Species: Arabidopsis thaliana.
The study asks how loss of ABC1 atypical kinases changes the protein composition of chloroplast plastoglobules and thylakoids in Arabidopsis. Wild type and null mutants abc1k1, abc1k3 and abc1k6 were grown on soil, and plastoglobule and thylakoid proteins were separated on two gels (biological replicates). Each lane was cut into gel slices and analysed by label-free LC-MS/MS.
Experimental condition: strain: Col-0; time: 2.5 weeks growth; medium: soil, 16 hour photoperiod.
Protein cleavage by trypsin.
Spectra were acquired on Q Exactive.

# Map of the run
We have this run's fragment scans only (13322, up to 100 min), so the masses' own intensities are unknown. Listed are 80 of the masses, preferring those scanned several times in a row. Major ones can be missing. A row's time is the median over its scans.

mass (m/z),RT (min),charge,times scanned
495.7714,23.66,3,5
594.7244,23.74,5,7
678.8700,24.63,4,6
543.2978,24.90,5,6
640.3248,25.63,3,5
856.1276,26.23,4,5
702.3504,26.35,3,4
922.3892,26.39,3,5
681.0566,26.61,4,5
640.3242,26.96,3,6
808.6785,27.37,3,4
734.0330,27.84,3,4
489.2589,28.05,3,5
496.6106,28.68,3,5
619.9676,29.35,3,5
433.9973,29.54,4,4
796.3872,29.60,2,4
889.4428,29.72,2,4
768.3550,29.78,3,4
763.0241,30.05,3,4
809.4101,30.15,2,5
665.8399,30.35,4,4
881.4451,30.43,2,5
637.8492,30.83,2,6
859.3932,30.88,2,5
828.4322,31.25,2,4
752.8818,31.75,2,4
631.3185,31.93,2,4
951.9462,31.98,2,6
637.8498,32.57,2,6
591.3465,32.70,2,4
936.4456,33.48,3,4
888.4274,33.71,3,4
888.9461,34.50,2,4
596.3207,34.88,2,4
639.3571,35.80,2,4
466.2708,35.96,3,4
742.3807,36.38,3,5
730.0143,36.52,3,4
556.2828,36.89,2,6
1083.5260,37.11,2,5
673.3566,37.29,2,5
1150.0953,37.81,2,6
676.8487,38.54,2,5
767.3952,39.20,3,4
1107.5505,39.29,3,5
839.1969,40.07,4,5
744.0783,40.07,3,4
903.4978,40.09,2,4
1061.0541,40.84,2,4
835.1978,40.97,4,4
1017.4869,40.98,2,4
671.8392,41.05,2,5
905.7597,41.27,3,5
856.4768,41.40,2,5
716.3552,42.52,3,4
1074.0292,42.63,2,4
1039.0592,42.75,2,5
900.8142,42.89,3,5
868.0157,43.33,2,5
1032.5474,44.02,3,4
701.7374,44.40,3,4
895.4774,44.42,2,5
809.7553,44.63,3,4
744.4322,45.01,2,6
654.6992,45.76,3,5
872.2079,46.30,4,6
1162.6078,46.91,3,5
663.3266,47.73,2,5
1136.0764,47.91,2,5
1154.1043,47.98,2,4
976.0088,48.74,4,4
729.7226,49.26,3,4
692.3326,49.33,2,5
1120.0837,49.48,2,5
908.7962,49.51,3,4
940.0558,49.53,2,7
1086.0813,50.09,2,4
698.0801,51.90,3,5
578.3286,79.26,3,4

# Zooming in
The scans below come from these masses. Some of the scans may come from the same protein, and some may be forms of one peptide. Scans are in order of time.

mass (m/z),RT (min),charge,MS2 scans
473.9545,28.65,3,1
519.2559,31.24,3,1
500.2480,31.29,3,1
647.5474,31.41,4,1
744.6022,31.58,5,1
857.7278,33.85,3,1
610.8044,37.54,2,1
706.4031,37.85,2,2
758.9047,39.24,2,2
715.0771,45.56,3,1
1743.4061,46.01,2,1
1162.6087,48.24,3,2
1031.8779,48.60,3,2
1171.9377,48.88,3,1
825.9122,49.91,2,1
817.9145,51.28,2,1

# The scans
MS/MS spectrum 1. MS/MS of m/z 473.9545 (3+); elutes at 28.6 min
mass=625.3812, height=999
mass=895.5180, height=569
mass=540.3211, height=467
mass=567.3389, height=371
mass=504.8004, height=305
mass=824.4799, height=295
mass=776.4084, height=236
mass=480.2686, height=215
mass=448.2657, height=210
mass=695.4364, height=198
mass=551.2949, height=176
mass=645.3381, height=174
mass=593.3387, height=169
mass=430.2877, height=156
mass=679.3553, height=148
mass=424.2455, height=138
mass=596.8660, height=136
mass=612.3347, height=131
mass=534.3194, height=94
Shortlist: {"AVGLALAEKHLAAR": 0.99}
From: Transketolase-1, chloroplastic (TKL-1, Q8RWV0) (or a close relative)
Annotation: y4 430.2877; y8(2+) 448.2657; y9(2+) 504.8004; y10(2+) 540.3211; y5 567.3389; y11(2+) 596.8660; y12(2+) 625.3812; y6 695.4364; y7 824.4799; y8 895.5180

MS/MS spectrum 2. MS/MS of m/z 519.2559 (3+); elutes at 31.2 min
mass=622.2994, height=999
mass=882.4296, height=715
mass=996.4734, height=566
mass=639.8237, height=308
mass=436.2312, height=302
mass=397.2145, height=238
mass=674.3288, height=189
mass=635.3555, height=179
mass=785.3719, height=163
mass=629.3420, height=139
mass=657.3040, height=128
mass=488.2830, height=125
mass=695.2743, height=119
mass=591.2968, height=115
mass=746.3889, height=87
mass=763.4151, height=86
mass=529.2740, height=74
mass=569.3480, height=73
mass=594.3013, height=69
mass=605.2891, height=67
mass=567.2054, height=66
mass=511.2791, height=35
Shortlist: {"YNPK[+57.0215]NPYWFNR": 0.90}
From: Transketolase-1, chloroplastic (TKL-1, Q8RWV0) (or a close relative)
Annotation: y3 436.2312; y8(2+) 591.2968; y4-NH3 605.2891; y9(2+) 639.8237; b5-NH3 657.3040; b5 674.3288; y5 785.3719; y6 882.4296; y7 996.4734

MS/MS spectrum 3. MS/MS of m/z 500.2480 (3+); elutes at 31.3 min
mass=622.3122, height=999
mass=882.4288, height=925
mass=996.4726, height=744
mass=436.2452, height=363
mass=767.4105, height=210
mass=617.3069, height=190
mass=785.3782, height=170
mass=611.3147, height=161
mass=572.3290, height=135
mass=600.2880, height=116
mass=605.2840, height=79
Against scan 2, this peptide measures about 57.02 Da lighter. Shared peaks include scan 2's y5, y6 and y7. Moved by the same mass, divided by the ion's charge: that scan's b5 to 617.3069, y9(2+) to 611.3147.
Shortlist: {"YNPKNPYWFNR": 0.99}
From: Transketolase-1, chloroplastic (TKL-1, Q8RWV0) (or a close relative)
Annotation: y4-NH3 605.2840; y9(2+) 611.3147; b5 617.3069; y4 622.3122; y5 785.3782; y6 882.4288; y7 996.4726

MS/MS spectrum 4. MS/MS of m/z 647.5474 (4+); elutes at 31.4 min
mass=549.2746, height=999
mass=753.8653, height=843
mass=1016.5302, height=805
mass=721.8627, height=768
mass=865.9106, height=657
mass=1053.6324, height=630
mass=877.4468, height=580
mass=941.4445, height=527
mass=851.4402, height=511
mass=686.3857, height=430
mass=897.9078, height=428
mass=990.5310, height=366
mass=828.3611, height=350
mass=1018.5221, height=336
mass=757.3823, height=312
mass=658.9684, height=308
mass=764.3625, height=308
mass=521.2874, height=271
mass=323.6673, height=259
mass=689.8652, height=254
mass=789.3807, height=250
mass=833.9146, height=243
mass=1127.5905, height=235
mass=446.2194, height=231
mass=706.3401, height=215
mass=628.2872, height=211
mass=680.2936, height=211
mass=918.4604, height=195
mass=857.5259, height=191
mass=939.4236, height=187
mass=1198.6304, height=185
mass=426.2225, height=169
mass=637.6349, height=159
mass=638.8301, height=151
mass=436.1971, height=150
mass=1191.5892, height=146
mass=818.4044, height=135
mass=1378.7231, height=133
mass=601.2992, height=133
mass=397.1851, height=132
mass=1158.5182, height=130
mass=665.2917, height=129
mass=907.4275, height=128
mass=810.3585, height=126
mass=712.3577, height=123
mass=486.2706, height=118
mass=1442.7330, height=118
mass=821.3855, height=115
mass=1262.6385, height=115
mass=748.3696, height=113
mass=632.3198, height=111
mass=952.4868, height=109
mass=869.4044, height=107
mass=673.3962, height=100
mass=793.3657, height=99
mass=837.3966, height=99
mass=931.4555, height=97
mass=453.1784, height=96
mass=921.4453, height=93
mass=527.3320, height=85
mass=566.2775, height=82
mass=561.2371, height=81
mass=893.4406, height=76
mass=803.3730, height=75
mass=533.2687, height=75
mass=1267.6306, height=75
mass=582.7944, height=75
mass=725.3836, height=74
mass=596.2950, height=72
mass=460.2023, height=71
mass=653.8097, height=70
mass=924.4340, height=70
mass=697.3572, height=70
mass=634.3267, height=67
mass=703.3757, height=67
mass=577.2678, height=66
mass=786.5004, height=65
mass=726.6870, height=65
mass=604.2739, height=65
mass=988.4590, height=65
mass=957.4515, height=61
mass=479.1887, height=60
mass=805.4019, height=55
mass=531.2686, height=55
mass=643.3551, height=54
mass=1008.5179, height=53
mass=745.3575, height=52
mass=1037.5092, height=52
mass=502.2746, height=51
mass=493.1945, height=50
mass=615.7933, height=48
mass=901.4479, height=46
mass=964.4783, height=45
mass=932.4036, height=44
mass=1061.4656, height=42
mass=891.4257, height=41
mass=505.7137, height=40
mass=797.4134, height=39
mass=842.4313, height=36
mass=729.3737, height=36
Shortlist: {"SGHPGLPM[+15.9949]GC[+57.0215]APMAHILYDEVM[+31.9898]R": 0.30}
From: Transketolase-1, chloroplastic (TKL-1, Q8RWV0), if the peptide is right
Annotation: b7(2+) 323.6673; b8(2+) 397.1851; b5 436.1971; b10(2+) 505.7137; a6 521.2874; b6-H2O 531.2686; b6 549.2746; y20(4+) 577.2678; y17(3+) 680.2936; b8-CH4SO 729.3737; y12-NH3(2+) 745.3575; y12(2+) 753.8653; y13(2+) 789.3807; b8 793.3657; y14(2+) 869.4044; y15(2+) 897.9078; y7-H2O 939.4236; y7 957.4515

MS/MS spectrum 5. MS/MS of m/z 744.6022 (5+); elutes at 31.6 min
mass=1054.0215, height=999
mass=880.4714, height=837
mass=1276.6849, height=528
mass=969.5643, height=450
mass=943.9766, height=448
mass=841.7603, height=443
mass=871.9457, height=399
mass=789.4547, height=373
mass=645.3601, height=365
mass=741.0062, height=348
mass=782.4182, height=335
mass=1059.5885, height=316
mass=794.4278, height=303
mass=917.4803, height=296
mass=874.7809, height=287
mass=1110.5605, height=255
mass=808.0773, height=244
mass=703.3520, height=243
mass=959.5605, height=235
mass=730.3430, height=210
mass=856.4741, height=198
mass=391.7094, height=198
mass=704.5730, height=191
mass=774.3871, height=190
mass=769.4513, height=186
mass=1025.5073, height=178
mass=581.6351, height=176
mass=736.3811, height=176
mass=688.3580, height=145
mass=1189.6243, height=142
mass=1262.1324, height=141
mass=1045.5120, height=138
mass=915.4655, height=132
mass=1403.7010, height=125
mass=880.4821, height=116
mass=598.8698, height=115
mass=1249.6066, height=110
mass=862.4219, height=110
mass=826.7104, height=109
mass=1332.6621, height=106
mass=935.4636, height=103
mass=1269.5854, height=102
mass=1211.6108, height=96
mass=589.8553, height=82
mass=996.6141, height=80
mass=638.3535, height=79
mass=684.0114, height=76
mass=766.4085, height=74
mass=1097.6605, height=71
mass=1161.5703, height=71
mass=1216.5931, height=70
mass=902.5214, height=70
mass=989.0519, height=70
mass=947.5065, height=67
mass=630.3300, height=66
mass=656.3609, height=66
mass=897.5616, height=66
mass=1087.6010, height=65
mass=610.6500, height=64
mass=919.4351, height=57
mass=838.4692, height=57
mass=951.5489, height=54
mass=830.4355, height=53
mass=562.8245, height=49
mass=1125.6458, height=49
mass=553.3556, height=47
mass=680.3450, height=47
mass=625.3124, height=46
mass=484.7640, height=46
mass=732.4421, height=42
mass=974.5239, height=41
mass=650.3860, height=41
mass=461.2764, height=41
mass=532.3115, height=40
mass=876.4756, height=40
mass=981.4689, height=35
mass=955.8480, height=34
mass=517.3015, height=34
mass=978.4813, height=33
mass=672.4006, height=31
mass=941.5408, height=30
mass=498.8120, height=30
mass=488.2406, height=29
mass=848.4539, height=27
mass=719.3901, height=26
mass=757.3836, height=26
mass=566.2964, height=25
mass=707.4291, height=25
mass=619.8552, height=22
Shortlist: {"TVTDKPTLIKVTTTIGYGSPNKANSYSVHGAALGEK": 0.99}
From: Transketolase-1, chloroplastic (TKL-1, Q8RWV0)
Annotation: y8(2+) 391.7094; y10(2+) 484.7640; y5 517.3015; y11(2+) 566.2964; y17(3+) 581.6351; b11(2+) 598.8698; y18(3+) 610.6500; y7 645.3601; y20(3+) 684.0114; precursor-H2O(5+) 741.0062; y15(2+) 766.4085; y23(3+) 774.3871; y8 782.4182; y24(3+) 808.0773; b8-H2O 838.4692; y25(3+) 841.7603; b8 856.4741; y17(2+) 871.9457; y26(3+) 874.7809; y18(2+) 915.4655; y27(3+) 917.4803; y19-NH3(2+) 935.4636; y19(2+) 943.9766; b9-H2O 951.5489; b9 969.5643; b19(2+) 989.0519; y20(2+) 1025.5073; y21-NH3(2+) 1045.5120; y21(2+) 1054.0215; b10 1097.6605; y22(2+) 1110.5605; y24(2+) 1211.6108; y25(2+) 1262.1324; y13 1332.6621; y14 1403.7010

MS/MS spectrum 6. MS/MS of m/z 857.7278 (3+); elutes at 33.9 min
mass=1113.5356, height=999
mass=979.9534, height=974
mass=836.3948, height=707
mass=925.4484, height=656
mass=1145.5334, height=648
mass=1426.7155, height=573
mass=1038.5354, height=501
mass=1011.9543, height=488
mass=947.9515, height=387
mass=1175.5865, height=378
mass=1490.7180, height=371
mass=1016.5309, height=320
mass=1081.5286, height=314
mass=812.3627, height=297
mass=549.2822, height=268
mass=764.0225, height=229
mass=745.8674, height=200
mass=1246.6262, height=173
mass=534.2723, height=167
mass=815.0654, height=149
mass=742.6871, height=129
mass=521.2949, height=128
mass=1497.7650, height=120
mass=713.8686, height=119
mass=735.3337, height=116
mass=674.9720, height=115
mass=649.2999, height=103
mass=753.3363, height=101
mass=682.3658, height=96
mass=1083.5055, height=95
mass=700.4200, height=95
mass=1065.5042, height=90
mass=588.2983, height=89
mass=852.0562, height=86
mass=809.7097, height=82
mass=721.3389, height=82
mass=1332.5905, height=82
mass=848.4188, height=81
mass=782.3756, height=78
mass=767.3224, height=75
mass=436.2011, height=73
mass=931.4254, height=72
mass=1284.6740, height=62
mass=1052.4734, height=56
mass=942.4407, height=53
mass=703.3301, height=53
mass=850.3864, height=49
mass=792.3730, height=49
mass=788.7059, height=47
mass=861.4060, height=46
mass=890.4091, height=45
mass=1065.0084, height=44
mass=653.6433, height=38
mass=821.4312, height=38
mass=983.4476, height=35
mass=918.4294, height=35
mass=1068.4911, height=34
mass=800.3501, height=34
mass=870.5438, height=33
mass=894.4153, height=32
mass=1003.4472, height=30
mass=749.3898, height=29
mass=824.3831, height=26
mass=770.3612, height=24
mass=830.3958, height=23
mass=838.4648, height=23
Shortlist: {"SGHPGLPM[+15.9949]GC[+57.0215]APM[+15.9949]AHILYDEVMR": 0.99}
From: Transketolase-1, chloroplastic (TKL-1, Q8RWV0)
Annotation: b5 436.2011; y4 534.2723; b6 549.2822; y9(2+) 588.2983; y5 649.2999; y12-CH4SO(2+) 713.8686; y12(2+) 745.8674; y20(3+) 764.0225; b15(2+) 767.3224; y21(3+) 809.7097; y6 812.3627; precursor-CH4SO(3+) 836.3948; b9 850.3864; precursor-NH3(3+) 852.0562; y14(2+) 861.4060; y7 925.4484; y17-CH4SO(2+) 979.9534; y17-NH3(2+) 1003.4472; y17(2+) 1011.9543; y8 1038.5354; y18(2+) 1068.4911; y20-CH4SO(2+) 1113.5356; y20(2+) 1145.5334; y9 1175.5865; y10 1246.6262; b14-CH4SO 1332.5905; y12-CH4SO 1426.7155; y12 1490.7180; y13-CH4SO 1497.7650

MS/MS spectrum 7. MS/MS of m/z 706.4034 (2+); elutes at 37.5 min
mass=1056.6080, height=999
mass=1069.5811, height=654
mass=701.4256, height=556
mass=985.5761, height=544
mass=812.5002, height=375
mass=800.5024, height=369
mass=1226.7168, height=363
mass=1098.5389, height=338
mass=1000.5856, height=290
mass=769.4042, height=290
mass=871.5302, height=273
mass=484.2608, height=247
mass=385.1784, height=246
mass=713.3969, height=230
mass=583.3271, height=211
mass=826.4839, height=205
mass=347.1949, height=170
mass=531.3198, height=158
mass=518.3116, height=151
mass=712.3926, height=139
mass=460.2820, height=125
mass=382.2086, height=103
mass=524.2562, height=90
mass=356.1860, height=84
Shortlist: {"GQGIANAVGLALAEK": 0.99}
From: Transketolase-1, chloroplastic (TKL-1, Q8RWV0) (or a close relative)
Annotation: y3 347.1949; y4 460.2820; b6-NH3 524.2562; y5 531.3198; y7 701.4256; y8 800.5024; y9 871.5302; y10 985.5761; y11 1056.6080; y13 1226.7168

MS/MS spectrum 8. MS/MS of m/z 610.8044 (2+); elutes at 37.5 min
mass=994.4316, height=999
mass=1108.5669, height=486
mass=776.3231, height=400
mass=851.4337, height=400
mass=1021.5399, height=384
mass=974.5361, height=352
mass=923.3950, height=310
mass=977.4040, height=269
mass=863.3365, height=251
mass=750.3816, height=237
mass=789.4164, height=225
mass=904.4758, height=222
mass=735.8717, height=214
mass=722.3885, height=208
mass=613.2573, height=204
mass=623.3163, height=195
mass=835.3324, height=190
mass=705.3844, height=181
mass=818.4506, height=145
Shortlist: {"LIAFYDDNHI": 0.90}
From: Transketolase-1, chloroplastic (TKL-1, Q8RWV0) (or a close relative)
Annotation: y5 613.2573; y6 776.3231; y7 923.3950; y8-NH3 977.4040; y8 994.4316

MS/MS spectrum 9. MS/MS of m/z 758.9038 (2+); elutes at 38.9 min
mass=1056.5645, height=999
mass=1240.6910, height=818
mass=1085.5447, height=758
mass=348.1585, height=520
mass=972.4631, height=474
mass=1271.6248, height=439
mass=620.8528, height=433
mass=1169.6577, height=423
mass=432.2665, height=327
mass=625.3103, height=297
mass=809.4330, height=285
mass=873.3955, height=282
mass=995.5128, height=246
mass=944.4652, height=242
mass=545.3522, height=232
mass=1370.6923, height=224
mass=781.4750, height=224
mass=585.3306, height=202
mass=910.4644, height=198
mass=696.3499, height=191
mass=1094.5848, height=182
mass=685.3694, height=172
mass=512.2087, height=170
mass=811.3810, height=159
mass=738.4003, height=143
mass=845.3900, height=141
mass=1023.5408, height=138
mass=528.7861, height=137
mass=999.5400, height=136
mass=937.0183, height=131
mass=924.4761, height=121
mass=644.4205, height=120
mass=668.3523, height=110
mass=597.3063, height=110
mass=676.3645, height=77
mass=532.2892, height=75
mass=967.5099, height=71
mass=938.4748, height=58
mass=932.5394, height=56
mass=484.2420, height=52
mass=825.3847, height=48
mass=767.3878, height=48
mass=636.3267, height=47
Shortlist: {"FEALGW[+31.9898]HVIWVK": 0.90}
From: Transketolase-1, chloroplastic (TKL-1, Q8RWV0) (or a close relative)
Annotation: b3 348.1585; y3 432.2665; y8(2+) 528.7861; y4 545.3522; y9(2+) 585.3306; y10(2+) 620.8528; b10(2+) 636.3267; y5 644.4205; y11-H2O(2+) 676.3645; y11(2+) 685.3694; y6 781.4750; b7 873.3955; a8 944.4652; b8 972.4631; y7 999.5400; y8 1056.5645; b9 1085.5447; y9 1169.6577; y10 1240.6910; b10 1271.6248; b11 1370.6923

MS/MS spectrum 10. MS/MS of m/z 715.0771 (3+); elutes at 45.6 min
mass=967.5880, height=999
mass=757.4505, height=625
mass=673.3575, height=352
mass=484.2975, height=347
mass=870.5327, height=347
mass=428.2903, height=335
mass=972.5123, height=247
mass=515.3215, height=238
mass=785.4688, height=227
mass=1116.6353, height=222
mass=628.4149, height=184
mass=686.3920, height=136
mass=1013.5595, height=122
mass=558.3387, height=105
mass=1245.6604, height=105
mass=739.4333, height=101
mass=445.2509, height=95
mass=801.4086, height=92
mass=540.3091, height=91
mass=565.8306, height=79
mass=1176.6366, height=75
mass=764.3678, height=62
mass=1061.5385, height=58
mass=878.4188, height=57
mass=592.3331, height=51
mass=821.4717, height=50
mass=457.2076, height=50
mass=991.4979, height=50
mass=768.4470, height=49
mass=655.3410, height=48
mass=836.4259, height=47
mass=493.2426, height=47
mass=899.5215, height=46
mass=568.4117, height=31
Shortlist: {"LVQPTFVLDYPIEISPLAK": 0.99}
From: Lysine--tRNA ligase, chloroplastic/mitochondrial (OVA5, Q9LJE2)
Annotation: y4 428.2903; y9(2+) 484.2975; y5 515.3215; internal PIEIS 540.3091; y10(2+) 565.8306; internal PTFVLD 673.3575; b6 686.3920; y7-H2O 739.4333; y7 757.4505; b7 785.4688; y8 870.5327; y9 967.5880; b10 1176.6366

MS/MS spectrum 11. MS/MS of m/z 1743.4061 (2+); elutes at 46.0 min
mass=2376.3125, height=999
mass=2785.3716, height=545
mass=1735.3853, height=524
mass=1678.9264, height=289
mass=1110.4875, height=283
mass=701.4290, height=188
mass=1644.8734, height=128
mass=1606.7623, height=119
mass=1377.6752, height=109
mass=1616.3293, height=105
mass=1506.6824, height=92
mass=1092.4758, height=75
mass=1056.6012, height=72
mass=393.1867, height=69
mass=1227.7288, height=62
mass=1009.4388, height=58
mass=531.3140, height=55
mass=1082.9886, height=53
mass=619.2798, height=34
Against scan 7, the neutral mass is about 2074.01 Da heavier. Shared peaks include scan 7's y5, y7 and y11.
Shortlist: {"TPGHPENFETPGIEVTTGPLGQGIANAVGLALAEK": 0.90}
From: Transketolase-1, chloroplastic (TKL-1, Q8RWV0)
Annotation: b4 393.1867; y5 531.3140; b6 619.2798; y7 701.4290; b9 1009.4388; y11 1056.6012; b10-H2O 1092.4758; b10 1110.4875; b14 1506.6824; y18 1678.9264; y25 2376.3125; b28 2785.3716

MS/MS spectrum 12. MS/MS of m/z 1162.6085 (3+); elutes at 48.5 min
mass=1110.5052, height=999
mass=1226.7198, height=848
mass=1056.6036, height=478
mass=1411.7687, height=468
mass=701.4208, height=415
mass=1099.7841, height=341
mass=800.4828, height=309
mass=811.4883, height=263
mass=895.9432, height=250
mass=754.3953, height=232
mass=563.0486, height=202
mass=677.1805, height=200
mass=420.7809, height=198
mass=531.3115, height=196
Same neutral mass as scan 11, at another charge, but 2 min later. Shared peaks include scan 11's b10, y5, y7 and y11.
Shortlist: {"TPGHPENFETPGIEVTTGPLGQGIANAVGLALAEK": 0.60}
From: Transketolase-1, chloroplastic (TKL-1, Q8RWV0), if the peptide is right
Annotation: y5 531.3115; y7 701.4208; y8 800.4828; y11 1056.6036; b10 1110.5052; y13 1226.7198; y15 1411.7687

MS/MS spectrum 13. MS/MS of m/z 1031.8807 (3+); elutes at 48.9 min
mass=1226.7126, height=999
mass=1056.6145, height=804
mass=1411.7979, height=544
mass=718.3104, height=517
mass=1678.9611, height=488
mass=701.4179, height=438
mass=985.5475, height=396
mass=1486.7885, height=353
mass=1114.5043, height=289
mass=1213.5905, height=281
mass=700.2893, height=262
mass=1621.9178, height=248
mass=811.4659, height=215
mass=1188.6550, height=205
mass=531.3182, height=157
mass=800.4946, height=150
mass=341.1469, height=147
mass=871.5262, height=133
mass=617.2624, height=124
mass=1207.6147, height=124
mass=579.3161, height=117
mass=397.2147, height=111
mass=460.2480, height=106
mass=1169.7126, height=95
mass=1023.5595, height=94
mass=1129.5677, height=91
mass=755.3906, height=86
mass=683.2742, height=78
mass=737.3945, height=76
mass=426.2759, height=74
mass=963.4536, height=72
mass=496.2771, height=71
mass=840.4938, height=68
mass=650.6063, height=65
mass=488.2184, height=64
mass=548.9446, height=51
Relative to scan 11, the neutral mass is about 392.18 Da lighter. Recurring here: scan 11's y5, y7, y11 and y18. Shifted by that mass: that scan's b9 to 617.2624 (b5 here), b10 to 718.3104 (b6 here), b14 to 1114.5043 (b10 here).
Shortlist: {"PENFETPGIEVTTGPLGQGIANAVGLALAEK": 0.99}
From: Transketolase-1, chloroplastic (TKL-1, Q8RWV0)
Annotation: b3 341.1469; b4 488.2184; internal PGIEV 496.2771; y5 531.3182; b5 617.2624; b6-H2O 700.2893; y7 701.4179; b6 718.3104; y8 800.4946; y17(2+) 811.4659; y9 871.5262; y11 1056.6145; b10 1114.5043; y12 1169.7126; y25(2+) 1188.6550; b11 1213.5905; y13 1226.7126; y15 1411.7979; y17 1621.9178; y18 1678.9611

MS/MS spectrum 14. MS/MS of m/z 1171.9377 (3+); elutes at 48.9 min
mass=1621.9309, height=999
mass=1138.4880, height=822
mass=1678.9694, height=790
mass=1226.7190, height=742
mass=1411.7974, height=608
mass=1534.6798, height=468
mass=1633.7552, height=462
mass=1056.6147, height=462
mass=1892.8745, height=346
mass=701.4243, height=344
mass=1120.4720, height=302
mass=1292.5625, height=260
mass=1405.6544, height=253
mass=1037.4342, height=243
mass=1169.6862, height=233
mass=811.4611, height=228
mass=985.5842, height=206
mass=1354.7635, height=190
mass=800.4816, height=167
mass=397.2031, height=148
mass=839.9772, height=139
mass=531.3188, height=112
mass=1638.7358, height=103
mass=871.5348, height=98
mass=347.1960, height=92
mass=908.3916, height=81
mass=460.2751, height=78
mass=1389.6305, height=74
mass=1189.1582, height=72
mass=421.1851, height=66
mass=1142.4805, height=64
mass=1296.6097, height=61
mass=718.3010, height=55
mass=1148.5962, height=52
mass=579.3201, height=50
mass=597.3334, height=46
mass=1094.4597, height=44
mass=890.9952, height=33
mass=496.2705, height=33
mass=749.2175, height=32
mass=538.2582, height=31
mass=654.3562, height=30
Compared with scan 11, this peptide measures about 27.99 Da heavier. Shared peaks include that scan's y5, y7 and y11. Shifted by that mass: scan 11's b4 to 421.1851, b9 to 1037.4342, b10 to 1138.4880, b14 to 1534.6798.
Shortlist: {"T[+27.9949]PGHPENFETPGIEVTTGPLGQGIANAVGLALAEK": 0.65, "[+27.9949]-TPGHPENFETPGIEVTTGPLGQGIANAVGLALAEK": 0.05}
The doubt is over which residue is modified.
From: Transketolase-1, chloroplastic (TKL-1, Q8RWV0), if the peptide is right
Annotation (top candidate): y3 347.1960; b4 421.1851; y4 460.2751; y5 531.3188; y7 701.4243; y8 800.4816; y17(2+) 811.4611; y18(2+) 839.9772; y9 871.5348; b8 908.3916; y10 985.5842; b9 1037.4342; y11 1056.6147; b10-H2O 1120.4720; b10 1138.4880; y12 1169.6862; y13 1226.7190; b12 1292.5625; y14 1354.7635; b13 1405.6544; y15 1411.7974; b14 1534.6798; y17 1621.9309; b15 1633.7552; y18 1678.9694; b18 1892.8745

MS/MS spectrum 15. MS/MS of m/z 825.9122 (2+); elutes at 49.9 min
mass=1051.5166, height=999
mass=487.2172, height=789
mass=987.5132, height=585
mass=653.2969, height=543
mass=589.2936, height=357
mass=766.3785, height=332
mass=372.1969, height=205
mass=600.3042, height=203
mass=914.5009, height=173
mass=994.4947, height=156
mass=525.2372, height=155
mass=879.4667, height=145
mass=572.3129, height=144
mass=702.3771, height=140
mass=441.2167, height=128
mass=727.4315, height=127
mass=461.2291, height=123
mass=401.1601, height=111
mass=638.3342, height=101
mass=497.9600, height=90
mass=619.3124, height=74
Shortlist: {"[-17.0265]-QFIDIGDILGASGSM[+15.9949]K": 0.99}
From: Lysine--tRNA ligase, chloroplastic/mitochondrial (OVA5, Q9LJE2)
Annotation: b3 372.1969; b4 487.2172; y5 525.2372; a5 572.3129; y7-CH4SO 589.2936; b5 600.3042; y7 653.2969; y8 766.3785; y9 879.4667; y11-CH4SO 987.5132; y10 994.4947; y11 1051.5166

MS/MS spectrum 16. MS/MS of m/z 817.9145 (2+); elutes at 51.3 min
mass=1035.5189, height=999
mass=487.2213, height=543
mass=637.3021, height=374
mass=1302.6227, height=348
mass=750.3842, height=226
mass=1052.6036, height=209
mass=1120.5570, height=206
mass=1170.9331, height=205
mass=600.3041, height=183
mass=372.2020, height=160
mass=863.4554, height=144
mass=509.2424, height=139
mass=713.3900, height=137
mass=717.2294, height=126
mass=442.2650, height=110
Relative to scan 15, the neutral mass is about 16.00 Da lighter. Recurring here: scan 15's b4 and b5. Moved by the same mass: scan 15's y5 to 509.2424, y7 to 637.3021, y8 to 750.3842, y11 to 1035.5189.
Shortlist: {"[-17.0265]-QFIDIGDILGASGSMK": 0.90}
From: Lysine--tRNA ligase, chloroplastic/mitochondrial (OVA5, Q9LJE2)
Annotation: b4 487.2213; y5 509.2424; b5 600.3041; y7 637.3021; y8 750.3842; y11 1035.5189

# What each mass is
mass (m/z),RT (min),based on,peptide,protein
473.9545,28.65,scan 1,AVGLALAEKHLAAR,TKL-1 (or a close relative)
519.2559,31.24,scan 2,YNPK[+57.0215]NPYWFNR,TKL-1 (or a close relative)
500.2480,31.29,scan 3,YNPKNPYWFNR,TKL-1 (or a close relative)
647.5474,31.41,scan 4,SGHPGLPM[+15.9949]GC[+57.0215]APMAHILYDEVM[+31.9898]R (only a guess),"TKL-1, if the peptide is right"
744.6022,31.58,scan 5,TVTDKPTLIKVTTTIGYGSPNKANSYSVHGAALGEK,TKL-1
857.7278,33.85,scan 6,SGHPGLPM[+15.9949]GC[+57.0215]APM[+15.9949]AHILYDEVMR,TKL-1
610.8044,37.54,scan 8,LIAFYDDNHI,TKL-1 (or a close relative)
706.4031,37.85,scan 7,GQGIANAVGLALAEK,TKL-1 (or a close relative)
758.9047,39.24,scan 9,FEALGW[+31.9898]HVIWVK,TKL-1 (or a close relative)
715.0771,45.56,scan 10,LVQPTFVLDYPIEISPLAK,OVA5
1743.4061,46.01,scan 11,TPGHPENFETPGIEVTTGPLGQGIANAVGLALAEK,TKL-1
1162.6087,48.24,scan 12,TPGHPENFETPGIEVTTGPLGQGIANAVGLALAEK (uncertain),"TKL-1, if the peptide is right"
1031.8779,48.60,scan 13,PENFETPGIEVTTGPLGQGIANAVGLALAEK,TKL-1
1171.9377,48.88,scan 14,T[+27.9949]PGHPENFETPGIEVTTGPLGQGIANAVGLALAEK (uncertain),"TKL-1, if the peptide is right"
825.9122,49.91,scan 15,[-17.0265]-QFIDIGDILGASGSM[+15.9949]K,OVA5
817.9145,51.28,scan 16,[-17.0265]-QFIDIGDILGASGSMK,OVA5

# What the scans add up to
- Scans 1, 2, 3, 5, 6, 7, 8, 9, 11 and 13: 9 peptides of Transketolase-1, chloroplastic (TKL-1, Q8RWV0). These scans cover residues 101-134, 175-214, 256-265, 283-294 and 312-347 of its 741 residues. 5 of the peptides could also come from a close relative. Scans 4, 12 and 14 may belong here too.
- Scans 10, 15 and 16: 2 peptides of Lysine--tRNA ligase, chloroplastic/mitochondrial (OVA5, Q9LJE2). These scans cover residues 182-197 and 461-479 of its 602 residues.